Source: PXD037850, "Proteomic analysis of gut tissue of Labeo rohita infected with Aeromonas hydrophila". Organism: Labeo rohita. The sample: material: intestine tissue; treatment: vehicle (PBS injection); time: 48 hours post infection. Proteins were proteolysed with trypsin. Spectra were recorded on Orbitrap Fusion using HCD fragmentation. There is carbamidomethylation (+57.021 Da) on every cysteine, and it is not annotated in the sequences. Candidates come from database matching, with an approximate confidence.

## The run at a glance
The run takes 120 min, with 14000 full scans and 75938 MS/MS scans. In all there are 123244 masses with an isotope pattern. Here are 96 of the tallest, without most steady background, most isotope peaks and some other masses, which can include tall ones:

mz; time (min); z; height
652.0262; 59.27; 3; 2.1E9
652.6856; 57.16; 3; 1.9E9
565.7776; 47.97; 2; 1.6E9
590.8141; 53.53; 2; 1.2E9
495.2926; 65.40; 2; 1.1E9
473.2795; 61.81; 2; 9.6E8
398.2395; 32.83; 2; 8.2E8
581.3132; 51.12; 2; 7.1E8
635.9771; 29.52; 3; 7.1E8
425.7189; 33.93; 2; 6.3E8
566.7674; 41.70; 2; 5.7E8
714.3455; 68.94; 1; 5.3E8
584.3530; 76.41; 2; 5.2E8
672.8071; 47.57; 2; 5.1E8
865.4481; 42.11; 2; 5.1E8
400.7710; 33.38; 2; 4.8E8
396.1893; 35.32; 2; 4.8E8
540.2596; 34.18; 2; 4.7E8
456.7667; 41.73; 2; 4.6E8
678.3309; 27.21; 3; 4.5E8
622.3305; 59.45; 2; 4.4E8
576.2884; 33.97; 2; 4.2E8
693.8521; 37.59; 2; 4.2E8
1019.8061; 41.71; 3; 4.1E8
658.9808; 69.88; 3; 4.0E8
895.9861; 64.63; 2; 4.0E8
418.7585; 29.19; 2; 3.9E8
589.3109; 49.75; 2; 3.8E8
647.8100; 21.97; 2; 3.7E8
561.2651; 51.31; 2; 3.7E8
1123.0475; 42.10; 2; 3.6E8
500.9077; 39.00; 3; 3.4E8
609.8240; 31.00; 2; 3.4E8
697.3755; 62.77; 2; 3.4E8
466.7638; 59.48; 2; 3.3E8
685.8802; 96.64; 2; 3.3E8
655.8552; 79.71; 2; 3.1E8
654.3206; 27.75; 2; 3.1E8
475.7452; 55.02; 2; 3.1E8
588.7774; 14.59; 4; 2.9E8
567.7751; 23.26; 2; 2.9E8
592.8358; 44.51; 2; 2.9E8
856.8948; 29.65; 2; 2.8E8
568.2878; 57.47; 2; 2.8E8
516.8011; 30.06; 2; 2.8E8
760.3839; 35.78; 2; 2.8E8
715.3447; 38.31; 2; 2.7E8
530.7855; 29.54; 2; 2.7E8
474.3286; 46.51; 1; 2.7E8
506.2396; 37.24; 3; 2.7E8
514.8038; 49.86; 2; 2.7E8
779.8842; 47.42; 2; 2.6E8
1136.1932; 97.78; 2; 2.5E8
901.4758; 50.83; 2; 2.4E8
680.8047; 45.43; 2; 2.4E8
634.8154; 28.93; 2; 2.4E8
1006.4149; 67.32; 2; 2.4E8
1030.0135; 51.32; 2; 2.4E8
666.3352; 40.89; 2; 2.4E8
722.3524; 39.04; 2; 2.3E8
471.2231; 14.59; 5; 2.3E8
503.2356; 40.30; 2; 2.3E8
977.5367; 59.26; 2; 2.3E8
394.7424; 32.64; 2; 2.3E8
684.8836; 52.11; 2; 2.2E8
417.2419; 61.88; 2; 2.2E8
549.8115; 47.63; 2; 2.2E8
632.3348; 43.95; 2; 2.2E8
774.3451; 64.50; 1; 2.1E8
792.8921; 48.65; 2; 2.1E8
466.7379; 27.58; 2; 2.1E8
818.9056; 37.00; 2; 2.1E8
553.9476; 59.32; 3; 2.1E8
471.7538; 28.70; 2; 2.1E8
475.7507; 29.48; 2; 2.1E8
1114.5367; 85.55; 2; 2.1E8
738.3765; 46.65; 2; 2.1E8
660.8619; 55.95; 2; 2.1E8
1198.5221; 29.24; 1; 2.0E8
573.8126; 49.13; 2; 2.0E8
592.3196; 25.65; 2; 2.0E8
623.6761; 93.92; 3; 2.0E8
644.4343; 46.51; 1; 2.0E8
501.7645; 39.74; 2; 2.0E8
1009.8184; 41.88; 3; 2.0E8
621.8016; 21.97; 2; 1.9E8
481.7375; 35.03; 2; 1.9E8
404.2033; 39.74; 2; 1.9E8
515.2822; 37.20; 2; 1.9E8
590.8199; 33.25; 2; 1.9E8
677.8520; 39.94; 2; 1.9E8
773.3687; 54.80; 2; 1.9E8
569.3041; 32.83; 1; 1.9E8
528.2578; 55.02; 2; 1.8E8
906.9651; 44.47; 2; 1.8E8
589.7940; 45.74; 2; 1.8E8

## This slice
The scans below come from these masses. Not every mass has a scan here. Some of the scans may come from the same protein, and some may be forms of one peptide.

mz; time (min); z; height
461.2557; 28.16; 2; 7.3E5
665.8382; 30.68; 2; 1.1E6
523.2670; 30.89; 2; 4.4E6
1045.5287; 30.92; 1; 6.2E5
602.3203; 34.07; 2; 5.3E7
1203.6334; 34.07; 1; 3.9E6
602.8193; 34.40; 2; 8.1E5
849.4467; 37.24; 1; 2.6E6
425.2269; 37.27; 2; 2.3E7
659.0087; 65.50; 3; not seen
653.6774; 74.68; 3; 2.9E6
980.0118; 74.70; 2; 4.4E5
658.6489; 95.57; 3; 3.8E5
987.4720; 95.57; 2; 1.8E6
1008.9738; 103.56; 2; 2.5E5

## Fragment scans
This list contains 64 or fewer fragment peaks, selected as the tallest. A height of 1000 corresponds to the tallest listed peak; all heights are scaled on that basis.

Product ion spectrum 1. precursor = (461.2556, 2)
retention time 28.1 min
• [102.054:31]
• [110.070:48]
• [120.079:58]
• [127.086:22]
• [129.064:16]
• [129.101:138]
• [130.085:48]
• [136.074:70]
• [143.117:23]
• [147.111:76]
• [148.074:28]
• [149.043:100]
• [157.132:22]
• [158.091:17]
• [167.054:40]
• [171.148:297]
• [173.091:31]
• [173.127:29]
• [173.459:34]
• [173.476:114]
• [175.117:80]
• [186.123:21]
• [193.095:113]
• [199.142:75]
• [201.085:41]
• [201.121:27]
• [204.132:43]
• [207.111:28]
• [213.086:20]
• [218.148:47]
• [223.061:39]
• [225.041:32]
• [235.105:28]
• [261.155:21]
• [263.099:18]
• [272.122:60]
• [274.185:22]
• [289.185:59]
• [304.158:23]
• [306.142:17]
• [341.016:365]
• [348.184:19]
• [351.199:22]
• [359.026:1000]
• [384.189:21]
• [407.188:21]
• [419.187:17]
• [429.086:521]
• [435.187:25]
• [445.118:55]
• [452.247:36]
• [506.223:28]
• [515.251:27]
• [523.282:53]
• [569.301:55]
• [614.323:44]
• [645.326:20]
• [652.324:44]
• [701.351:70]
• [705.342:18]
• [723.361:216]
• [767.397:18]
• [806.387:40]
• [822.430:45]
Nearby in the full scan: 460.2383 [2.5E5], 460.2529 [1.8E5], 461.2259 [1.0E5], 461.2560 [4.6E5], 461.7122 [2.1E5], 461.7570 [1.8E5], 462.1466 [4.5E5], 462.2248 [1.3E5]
Proposed sequence: VVAEAYAAK
How sure: confident
Protein: Peptidase inhibitor 16 (H4Q32_015402, A0ABQ8LFG0)
Peak identities: imm(E) at 102.054 | y1-H2O at 129.101 | y1-NH3 at 130.085 | imm(Y) at 136.074 | y1 at 147.111 | a2 at 171.148 | b2 at 199.142 | y2-NH3 at 201.121 | y2 at 218.148 | int(AEA) at 272.122 | y3 at 289.185 | int(AYA) at 306.142 | int(AEAY) at 435.187 | y4 at 452.247 | y5 at 523.282 | y6 at 652.324 | y7 at 723.361 | y8 at 822.430

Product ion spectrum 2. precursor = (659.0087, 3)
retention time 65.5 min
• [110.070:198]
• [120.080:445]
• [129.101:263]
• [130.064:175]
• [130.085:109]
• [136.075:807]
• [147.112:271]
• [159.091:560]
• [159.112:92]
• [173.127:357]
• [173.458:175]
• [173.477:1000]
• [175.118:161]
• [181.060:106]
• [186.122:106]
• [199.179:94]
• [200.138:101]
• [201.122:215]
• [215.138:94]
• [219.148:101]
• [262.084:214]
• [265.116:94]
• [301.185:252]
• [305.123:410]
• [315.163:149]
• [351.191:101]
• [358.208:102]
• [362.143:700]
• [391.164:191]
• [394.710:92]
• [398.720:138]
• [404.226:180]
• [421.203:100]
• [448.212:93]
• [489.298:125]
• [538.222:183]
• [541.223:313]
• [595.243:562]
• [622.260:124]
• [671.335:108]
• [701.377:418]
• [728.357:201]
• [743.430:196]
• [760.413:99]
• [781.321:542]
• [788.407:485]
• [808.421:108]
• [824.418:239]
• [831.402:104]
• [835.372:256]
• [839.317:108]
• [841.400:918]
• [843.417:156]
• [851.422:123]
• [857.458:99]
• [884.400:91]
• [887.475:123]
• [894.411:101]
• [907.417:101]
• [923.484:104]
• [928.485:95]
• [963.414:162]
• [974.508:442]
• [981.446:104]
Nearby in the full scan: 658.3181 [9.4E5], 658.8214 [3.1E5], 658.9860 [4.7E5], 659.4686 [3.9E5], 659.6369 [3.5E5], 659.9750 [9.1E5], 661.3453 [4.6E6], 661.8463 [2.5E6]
Proposed sequence: NM[Oxidation]VLLINHEAWTVYQK
How sure: tentative
Protein: MABP domain-containing protein (ROHU_029279, A0A498M030), if the peptide is right
Peak identities: imm(H) at 110.070 | y1-H2O at 129.101 | y1-NH3 at 130.085 | imm(Y) at 136.075 | y1 at 147.112 | imm(W) at 159.091 | b2 at 262.084 | y3-NH3 at 421.203 | y6 at 824.418 | y14++ at 857.458

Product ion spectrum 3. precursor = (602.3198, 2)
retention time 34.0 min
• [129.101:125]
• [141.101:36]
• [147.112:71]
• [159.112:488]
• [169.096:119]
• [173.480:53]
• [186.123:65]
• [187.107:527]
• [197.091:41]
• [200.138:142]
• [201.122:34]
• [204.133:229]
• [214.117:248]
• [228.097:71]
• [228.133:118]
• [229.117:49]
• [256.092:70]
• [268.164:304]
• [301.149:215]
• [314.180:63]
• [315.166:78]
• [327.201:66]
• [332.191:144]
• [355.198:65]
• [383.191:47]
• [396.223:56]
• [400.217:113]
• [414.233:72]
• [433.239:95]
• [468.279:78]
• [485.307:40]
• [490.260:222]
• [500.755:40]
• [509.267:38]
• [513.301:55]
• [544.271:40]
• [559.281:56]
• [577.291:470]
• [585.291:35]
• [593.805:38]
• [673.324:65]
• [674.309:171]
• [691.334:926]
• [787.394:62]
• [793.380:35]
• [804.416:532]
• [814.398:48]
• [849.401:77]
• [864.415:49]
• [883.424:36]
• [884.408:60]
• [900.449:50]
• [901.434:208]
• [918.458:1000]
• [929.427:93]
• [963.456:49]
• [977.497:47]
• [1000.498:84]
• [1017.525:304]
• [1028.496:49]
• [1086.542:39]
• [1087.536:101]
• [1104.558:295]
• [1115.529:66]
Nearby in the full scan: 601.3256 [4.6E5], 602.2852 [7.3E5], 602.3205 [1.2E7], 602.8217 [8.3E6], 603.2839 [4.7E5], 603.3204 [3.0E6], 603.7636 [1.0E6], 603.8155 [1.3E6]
Proposed sequence: VSVNLNSGTQGK
How sure: confident
Protein: MABP domain-containing protein (ROHU_029279, A0A498M030)
Peak identities: y1-H2O at 129.101 | y1 at 147.112 | a2 at 159.112 | b2-H2O at 169.096 | y2-H2O at 186.123 | b2 at 187.107 | int(NL-CO) at 200.138 | y2 at 204.133 | int(VN) at 214.117 | int(NL) at 228.133 | b3-H2O at 268.164 | int(SVN) at 301.149 | y3-H2O at 314.180 | y3-NH3 at 315.166 | int(VNL) at 327.201 | y3 at 332.191 | b4-NH3 at 383.191 | b4 at 400.217 | int(SVNL) at 414.233 | y4 at 433.239 | a5 at 485.307 | y5 at 490.260 | y10-NH3++ at 500.755 | y10++ at 509.267 | b5 at 513.301 | y11-NH3++ at 544.271 | y6-H2O at 559.281 | y6 at 577.291 | p-NH3++ at 593.805 | y7-H2O at 673.324 | y7-NH3 at 674.309 | y7 at 691.334 | y8-NH3 at 787.394 | y8 at 804.416 | y9-H2O at 900.449 | y9-NH3 at 901.434 | y9 at 918.458 | b10 at 1000.498 | y10 at 1017.525 | y11-H2O at 1086.542 | y11-NH3 at 1087.536 | y11 at 1104.558

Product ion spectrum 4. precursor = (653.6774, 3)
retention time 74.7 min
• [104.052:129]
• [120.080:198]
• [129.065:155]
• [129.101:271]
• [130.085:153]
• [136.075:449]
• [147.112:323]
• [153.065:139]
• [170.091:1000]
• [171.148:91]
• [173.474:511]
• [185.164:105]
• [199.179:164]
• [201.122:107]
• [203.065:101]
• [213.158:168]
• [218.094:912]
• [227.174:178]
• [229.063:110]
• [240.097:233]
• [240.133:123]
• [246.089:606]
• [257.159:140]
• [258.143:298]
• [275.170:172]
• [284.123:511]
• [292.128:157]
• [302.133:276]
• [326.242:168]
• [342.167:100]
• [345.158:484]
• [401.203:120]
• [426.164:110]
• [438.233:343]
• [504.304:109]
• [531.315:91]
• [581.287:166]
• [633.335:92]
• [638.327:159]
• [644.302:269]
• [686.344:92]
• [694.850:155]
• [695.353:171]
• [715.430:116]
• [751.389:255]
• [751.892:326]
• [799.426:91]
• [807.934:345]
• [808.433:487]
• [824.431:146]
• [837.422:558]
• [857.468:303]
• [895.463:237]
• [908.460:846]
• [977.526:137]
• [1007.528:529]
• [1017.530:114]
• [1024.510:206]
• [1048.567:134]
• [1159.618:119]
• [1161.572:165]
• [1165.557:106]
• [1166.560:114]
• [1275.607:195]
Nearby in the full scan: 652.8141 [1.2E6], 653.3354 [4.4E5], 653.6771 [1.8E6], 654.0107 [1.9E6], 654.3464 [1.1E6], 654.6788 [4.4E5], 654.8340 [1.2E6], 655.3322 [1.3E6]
Proposed sequence: NMVLLINHEAWTVYQK
How sure: confident
Protein: MABP domain-containing protein (ROHU_029279, A0A498M030)
Peak identities: imm(M) at 104.052 | y1-H2O at 129.101 | y1-NH3 at 130.085 | imm(Y) at 136.075 | y1 at 147.112 | a2 at 218.094 | b2-NH3 at 229.063 | b2 at 246.089 | y2-H2O at 257.159 | y2-NH3 at 258.143 | y2 at 275.170 | int(VLL) at 326.242 | b3 at 345.158 | y3 at 438.233 | y9++ at 581.287 | y11-NH3++ at 686.344 | y11++ at 694.850 | y11++ isotope at 695.353 | y12++ at 751.389 | y12++ isotope at 751.892 | y13-NH3++ at 799.426 | y13++ at 807.934 | y13++ isotope at 808.433 | y6 at 824.431 | y14++ at 857.468 | y7 at 895.463 | y8 at 1024.510 | y9 at 1161.572 | y10 at 1275.607

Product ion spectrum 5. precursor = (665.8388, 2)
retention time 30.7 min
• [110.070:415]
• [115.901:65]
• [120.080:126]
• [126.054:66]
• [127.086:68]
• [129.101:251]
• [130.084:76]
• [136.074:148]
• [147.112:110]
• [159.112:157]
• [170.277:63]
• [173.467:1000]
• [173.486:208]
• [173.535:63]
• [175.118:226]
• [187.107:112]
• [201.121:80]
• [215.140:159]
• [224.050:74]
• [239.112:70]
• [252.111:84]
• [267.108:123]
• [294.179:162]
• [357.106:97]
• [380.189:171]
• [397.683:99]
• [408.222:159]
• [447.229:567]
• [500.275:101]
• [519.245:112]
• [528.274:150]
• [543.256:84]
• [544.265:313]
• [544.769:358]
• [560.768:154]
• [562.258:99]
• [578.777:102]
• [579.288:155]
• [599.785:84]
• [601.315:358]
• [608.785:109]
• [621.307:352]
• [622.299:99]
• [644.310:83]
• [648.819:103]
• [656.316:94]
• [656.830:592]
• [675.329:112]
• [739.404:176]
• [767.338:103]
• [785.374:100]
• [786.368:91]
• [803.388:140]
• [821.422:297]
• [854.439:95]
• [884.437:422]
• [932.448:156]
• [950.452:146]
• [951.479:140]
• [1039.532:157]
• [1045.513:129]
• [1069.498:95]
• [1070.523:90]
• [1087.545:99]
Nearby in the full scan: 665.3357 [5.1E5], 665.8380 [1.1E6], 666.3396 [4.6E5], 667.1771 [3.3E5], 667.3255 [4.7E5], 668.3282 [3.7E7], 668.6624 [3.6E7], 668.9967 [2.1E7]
Proposed sequence: ERLEQLDANSR
How sure: confident
Protein: Clathrin light chain (H4Q32_005477, A0ABQ8N0V8)
Peak identities: y1 at 175.118 | y4 at 447.229 | a4 at 500.275 | b4 at 528.274 | y5 at 562.258 | b10++ at 578.777 | y10++ at 601.315 | p-H2O++ at 656.830 | y6 at 675.329 | y7-H2O at 785.374 | y7-NH3 at 786.368 | y7 at 803.388 | b7 at 884.437 | y8 at 932.448 | y9 at 1045.513 | b9 at 1069.498

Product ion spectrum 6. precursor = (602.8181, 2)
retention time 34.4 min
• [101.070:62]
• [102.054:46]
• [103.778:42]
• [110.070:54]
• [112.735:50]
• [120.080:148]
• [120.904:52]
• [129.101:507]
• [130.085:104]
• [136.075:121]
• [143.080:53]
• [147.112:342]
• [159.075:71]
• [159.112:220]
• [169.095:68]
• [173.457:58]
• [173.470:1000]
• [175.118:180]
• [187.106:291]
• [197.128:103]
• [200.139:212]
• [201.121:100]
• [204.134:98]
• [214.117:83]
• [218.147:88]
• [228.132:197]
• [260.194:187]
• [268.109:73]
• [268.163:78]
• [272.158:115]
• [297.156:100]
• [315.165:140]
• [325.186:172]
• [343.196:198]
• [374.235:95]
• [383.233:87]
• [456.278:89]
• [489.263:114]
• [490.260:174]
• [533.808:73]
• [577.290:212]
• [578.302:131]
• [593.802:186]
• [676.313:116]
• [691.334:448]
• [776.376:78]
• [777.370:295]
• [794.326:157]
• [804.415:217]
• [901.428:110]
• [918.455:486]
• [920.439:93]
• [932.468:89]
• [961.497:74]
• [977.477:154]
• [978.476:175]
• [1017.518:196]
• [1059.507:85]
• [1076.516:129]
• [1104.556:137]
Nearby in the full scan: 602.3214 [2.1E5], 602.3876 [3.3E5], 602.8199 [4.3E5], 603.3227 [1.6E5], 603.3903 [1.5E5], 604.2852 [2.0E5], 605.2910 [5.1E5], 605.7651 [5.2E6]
Proposed sequence: VSVNLNSGTQGK via the M+1 peak
How sure: fairly confident
Protein: MABP domain-containing protein (ROHU_029279, A0A498M030)
Peak identities: imm(Q) at 101.070 | y1-H2O at 129.101 | y1-NH3 at 130.085 | y1 at 147.112 | a2 at 159.112 | b2-H2O at 169.095 | b2 at 187.106 | y2 at 204.134 | b3-H2O at 268.163 | y3-NH3 at 315.165 | y5 at 490.260 | y6 at 577.290 | p-NH3++ at 593.802 | y7 at 691.334 | y8 at 804.415 | y9-NH3 at 901.428 | y9 at 918.455 | y10 at 1017.518 | y11 at 1104.556

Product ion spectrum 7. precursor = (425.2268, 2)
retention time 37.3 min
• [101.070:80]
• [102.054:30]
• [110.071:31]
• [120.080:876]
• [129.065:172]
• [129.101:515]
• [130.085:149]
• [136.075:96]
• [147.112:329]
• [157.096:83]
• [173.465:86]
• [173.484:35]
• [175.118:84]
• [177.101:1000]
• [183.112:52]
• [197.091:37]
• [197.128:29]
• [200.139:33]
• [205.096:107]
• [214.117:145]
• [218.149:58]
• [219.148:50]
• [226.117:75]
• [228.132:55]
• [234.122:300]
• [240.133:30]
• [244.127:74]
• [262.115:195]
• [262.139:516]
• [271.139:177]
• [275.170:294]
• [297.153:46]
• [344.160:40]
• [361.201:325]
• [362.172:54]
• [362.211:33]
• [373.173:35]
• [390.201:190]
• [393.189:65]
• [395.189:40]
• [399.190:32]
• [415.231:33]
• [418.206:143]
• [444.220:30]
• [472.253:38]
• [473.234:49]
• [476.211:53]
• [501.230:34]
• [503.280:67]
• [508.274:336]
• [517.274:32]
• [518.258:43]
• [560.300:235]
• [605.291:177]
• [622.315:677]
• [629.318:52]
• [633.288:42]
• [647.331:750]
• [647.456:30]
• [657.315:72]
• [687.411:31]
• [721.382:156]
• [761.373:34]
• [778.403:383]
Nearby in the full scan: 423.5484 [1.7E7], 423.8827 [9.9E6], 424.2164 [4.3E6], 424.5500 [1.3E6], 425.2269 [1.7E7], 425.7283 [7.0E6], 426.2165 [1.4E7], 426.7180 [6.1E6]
Proposed sequence: AGVNFVDK
How sure: confident
Protein: MABP domain-containing protein (ROHU_029279, A0A498M030)
Peak identities: a2 at 101.070 | imm(F) at 120.080 | b2 at 129.065 | y1-H2O at 129.101 | y1-NH3 at 130.085 | y1 at 147.112 | int(GV) at 157.096 | a3 at 200.139 | int(VN) at 214.117 | b3 at 228.132 | int(NF-CO) at 234.122 | y2-H2O at 244.127 | int(NF) at 262.115 | y2 at 262.139 | int(GVN) at 271.139 | y3 at 361.201 | int(GVNF) at 418.206 | int(NFVD) at 476.211 | y4 at 508.274 | y5-NH3 at 605.291 | y5 at 622.315 | y6 at 721.382 | y7-NH3 at 761.373 | y7 at 778.403
Another precursor seems to contribute: GFSGLDGAK (2+, m/z 426.22): b2 at 205.096 | y2 at 218.149 | y3 at 275.170 | y5 at 503.280 | y6 at 560.300 | y7 at 647.331

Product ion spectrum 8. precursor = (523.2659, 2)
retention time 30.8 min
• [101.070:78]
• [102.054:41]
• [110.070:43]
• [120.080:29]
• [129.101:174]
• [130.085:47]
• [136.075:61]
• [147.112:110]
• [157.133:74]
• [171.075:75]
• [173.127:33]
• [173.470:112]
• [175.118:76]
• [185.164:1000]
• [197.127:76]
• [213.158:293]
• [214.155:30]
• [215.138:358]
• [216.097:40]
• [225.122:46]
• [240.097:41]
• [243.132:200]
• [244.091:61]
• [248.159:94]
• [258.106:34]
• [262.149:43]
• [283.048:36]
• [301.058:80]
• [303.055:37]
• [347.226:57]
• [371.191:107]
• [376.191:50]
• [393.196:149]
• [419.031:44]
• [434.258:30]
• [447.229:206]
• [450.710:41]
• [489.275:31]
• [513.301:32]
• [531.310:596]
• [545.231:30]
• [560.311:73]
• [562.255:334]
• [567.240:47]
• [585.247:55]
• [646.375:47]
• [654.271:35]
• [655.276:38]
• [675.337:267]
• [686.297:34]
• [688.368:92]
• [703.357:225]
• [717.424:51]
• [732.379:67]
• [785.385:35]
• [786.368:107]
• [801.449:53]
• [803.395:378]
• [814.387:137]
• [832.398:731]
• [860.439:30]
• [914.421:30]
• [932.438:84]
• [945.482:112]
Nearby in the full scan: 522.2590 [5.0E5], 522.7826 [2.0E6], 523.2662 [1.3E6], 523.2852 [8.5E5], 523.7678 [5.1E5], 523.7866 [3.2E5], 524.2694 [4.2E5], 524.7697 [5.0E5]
Relative to scan 5, this peptide measures about 285.15 Da lighter. Shared peaks include that scan's y1, y4, y5, y6, y7 and y8. Moved by the same mass: scan 5's b4 to 243.132 (b2 here).
Proposed sequence: LEQLDANSR
How sure: confident
Protein: Clathrin light chain (H4Q32_005477, A0ABQ8N0V8)
Peak identities: imm(Q) at 101.070 | imm(E) at 102.054 | y1 at 175.118 | a2 at 215.138 | b2-H2O at 225.122 | b2 at 243.132 | y2 at 262.149 | b3 at 371.191 | y3 at 376.191 | y7-H2O++ at 393.196 | y4 at 447.229 | y5-NH3 at 545.231 | y5 at 562.255 | y6 at 675.337 | y7-H2O at 785.385 | y7-NH3 at 786.368 | y7 at 803.395 | y8-H2O at 914.421 | y8 at 932.438

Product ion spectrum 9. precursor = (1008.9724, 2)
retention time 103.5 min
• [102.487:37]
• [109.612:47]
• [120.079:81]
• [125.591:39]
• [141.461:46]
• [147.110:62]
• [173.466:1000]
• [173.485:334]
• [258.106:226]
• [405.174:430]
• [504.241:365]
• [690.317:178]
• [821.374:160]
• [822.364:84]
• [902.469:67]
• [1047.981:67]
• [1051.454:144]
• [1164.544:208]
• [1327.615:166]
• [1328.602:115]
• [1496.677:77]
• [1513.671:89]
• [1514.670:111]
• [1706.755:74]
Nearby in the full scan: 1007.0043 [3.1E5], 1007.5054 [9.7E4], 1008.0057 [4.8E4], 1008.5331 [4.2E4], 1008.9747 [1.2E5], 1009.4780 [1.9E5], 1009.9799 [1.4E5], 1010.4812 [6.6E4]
Proposed sequence: [Carbamyl]-DVFVWYLTEGCESQIK
How sure: fairly confident
Protein: MABP domain-containing protein (ROHU_029279, A0A498M030)
Peak identities: imm(F) at 120.079 | y1 at 147.110 | b2 at 258.106 | b3 at 405.174 | b4 at 504.241 | b5 at 690.317 | y7 at 821.374 | y9 at 1051.454 | y10 at 1164.544 | y11 at 1327.615 | y12-NH3 at 1496.677 | y12 at 1513.671 | y12 isotope at 1514.670

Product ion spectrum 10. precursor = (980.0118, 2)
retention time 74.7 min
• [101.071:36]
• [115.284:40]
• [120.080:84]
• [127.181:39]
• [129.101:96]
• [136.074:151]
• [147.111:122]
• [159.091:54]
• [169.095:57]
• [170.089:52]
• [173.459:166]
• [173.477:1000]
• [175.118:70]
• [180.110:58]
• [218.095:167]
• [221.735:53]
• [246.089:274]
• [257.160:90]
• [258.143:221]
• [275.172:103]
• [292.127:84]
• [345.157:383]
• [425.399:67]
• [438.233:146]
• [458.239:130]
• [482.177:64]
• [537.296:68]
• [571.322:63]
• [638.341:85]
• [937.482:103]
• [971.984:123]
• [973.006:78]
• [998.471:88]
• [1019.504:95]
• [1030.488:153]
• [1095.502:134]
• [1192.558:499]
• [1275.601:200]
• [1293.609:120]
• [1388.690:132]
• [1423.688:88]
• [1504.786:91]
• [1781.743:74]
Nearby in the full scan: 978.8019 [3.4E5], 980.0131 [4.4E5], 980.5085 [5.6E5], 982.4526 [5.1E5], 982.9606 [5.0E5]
The same neutral mass as scan 4, in a different charge state and at about the same time. Shared peaks include that scan's b2, b3, y1, y2, y3 and y10.
Proposed sequence: NMVLLINHEAWTVYQK
How sure: confident
Protein: MABP domain-containing protein (ROHU_029279, A0A498M030)
Peak identities: imm(Q) at 101.071 | y1-H2O at 129.101 | imm(Y) at 136.074 | y1 at 147.111 | imm(W) at 159.091 | a2 at 218.095 | b2 at 246.089 | y2-H2O at 257.160 | y2-NH3 at 258.143 | y2 at 275.172 | b3 at 345.157 | y3 at 438.233 | b4 at 458.239 | y4 at 537.296 | b5 at 571.322 | y5 at 638.341 | y10 at 1275.601 | y11 at 1388.690

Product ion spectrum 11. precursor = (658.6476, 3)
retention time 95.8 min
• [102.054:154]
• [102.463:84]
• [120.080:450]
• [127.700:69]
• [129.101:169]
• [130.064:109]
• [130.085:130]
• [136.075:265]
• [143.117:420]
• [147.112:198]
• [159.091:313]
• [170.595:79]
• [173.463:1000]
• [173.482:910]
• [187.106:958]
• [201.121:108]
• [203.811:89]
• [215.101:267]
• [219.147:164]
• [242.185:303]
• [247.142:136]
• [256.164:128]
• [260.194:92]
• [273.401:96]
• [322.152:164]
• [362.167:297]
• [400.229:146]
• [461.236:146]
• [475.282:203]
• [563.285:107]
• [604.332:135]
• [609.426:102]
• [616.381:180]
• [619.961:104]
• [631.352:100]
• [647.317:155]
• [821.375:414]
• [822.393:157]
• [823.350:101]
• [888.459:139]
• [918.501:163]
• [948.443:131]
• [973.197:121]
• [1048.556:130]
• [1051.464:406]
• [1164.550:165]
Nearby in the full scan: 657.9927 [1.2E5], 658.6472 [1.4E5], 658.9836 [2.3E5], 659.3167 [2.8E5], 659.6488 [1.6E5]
Relative to scan 9, this peptide measures about 43.01 Da lighter. Shared peaks include that scan's y1, y7, y9 and y10. Shifted by that mass: that scan's b2 to 215.101, b3 to 362.167, b4 to 461.236, b5 to 647.317.
Proposed sequence: DVFVWYLTEGCESQIK
How sure: confident
Protein: MABP domain-containing protein (ROHU_029279, A0A498M030)
Peak identities: imm(E) at 102.054 | imm(F) at 120.080 | y1-H2O at 129.101 | y1-NH3 at 130.085 | imm(Y) at 136.075 | y1 at 147.112 | imm(W) at 159.091 | a2 at 187.106 | b2 at 215.101 | int(VF-CO) at 219.147 | y2-H2O at 242.185 | int(VF) at 247.142 | y2 at 260.194 | b3 at 362.167 | b4 at 461.236 | y4 at 475.282 | y5 at 604.332 | b5 at 647.317 | y7 at 821.375 | y9 at 1051.464 | y10 at 1164.550

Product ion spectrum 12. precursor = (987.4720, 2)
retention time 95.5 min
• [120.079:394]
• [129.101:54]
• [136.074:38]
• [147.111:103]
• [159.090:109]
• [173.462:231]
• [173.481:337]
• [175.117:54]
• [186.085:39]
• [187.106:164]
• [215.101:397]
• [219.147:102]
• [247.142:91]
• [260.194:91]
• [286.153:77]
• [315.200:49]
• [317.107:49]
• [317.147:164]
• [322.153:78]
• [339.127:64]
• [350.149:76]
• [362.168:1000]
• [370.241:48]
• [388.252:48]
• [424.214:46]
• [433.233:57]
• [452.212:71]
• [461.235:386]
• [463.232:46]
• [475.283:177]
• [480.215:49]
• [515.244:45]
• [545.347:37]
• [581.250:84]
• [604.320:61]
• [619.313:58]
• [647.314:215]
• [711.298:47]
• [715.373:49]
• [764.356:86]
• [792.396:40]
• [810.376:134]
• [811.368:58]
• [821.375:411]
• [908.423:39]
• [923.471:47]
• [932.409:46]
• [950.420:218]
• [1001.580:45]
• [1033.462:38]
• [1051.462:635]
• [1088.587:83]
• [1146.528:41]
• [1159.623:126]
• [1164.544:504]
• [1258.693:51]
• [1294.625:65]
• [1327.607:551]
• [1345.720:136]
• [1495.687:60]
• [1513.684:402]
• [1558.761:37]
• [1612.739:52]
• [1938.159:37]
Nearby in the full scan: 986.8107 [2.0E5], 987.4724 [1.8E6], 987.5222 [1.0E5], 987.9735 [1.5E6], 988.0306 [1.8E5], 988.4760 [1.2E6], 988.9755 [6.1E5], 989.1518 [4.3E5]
The same neutral mass as scan 11, at another charge and at about the same time. Shared peaks include scan 11's b5, y1, y2, y4, y5, y7, y9 and y10.
Proposed sequence: DVFVWYLTEGCESQIK
How sure: confident
Protein: MABP domain-containing protein (ROHU_029279, A0A498M030)
Peak identities: imm(F) at 120.079 | y1-H2O at 129.101 | imm(Y) at 136.074 | y1 at 147.111 | imm(W) at 159.090 | a2 at 187.106 | b2 at 215.101 | int(VF-CO) at 219.147 | int(VF) at 247.142 | y2 at 260.194 | int(VW) at 286.153 | int(WY-CO) at 322.153 | int(WY) at 350.149 | b3 at 362.168 | y3-H2O at 370.241 | y3 at 388.252 | b4 at 461.235 | int(WYL) at 463.232 | y4 at 475.283 | y5 at 604.320 | b5 at 647.314 | y6 at 764.356 | b6 at 810.376 | y7 at 821.375 | y8-H2O at 932.409 | y8 at 950.420 | y9-H2O at 1033.462 | y9 at 1051.462 | y10-H2O at 1146.528 | y10 at 1164.544 | y11 at 1327.607 | y12-H2O at 1495.687 | y12 at 1513.684 | y13 at 1612.739

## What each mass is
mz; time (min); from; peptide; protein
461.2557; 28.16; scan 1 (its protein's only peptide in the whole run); VVAEAYAAK; Peptidase inhibitor 16 (A0ABQ8LFG0) (rests on one peptide)
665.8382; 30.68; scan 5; ERLEQLDANSR; Clathrin light chain (A0ABQ8N0V8)
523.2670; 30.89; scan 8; LEQLDANSR; Clathrin light chain (A0ABQ8N0V8)
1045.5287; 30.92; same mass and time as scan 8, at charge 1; LEQLDANSR; Clathrin light chain (A0ABQ8N0V8)
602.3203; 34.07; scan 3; VSVNLNSGTQGK; MABP domain-containing protein (A0A498M030)
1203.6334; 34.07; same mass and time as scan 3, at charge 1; VSVNLNSGTQGK; MABP domain-containing protein (A0A498M030)
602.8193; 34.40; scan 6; VSVNLNSGTQGK via the M+1 peak; MABP domain-containing protein (A0A498M030)
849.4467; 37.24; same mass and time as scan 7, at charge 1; AGVNFVDK; MABP domain-containing protein (A0A498M030)
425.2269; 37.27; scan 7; AGVNFVDK; MABP domain-containing protein (A0A498M030)
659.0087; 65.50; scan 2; NM[Oxidation]VLLINHEAWTVYQK (uncertain); MABP domain-containing protein (A0A498M030), if the peptide is right
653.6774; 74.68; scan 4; NMVLLINHEAWTVYQK; MABP domain-containing protein (A0A498M030)
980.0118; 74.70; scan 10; NMVLLINHEAWTVYQK; MABP domain-containing protein (A0A498M030)
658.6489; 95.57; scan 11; DVFVWYLTEGCESQIK; MABP domain-containing protein (A0A498M030)
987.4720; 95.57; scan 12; DVFVWYLTEGCESQIK; MABP domain-containing protein (A0A498M030)
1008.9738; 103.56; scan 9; [Carbamyl]-DVFVWYLTEGCESQIK; MABP domain-containing protein (A0A498M030)

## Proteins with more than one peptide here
- Scans 3, 4, 6, 7, 9, 10, 11 and 12: 4 peptides of MABP domain-containing protein (ROHU_029279, A0A498M030). These scans cover residues 227-278 of its 294 residues. Scan 2 may belong here too.
- Scans 5 and 8: 2 peptides of Clathrin light chain (H4Q32_005477, A0ABQ8N0V8). These scans cover residues 90-100 of its 207 residues.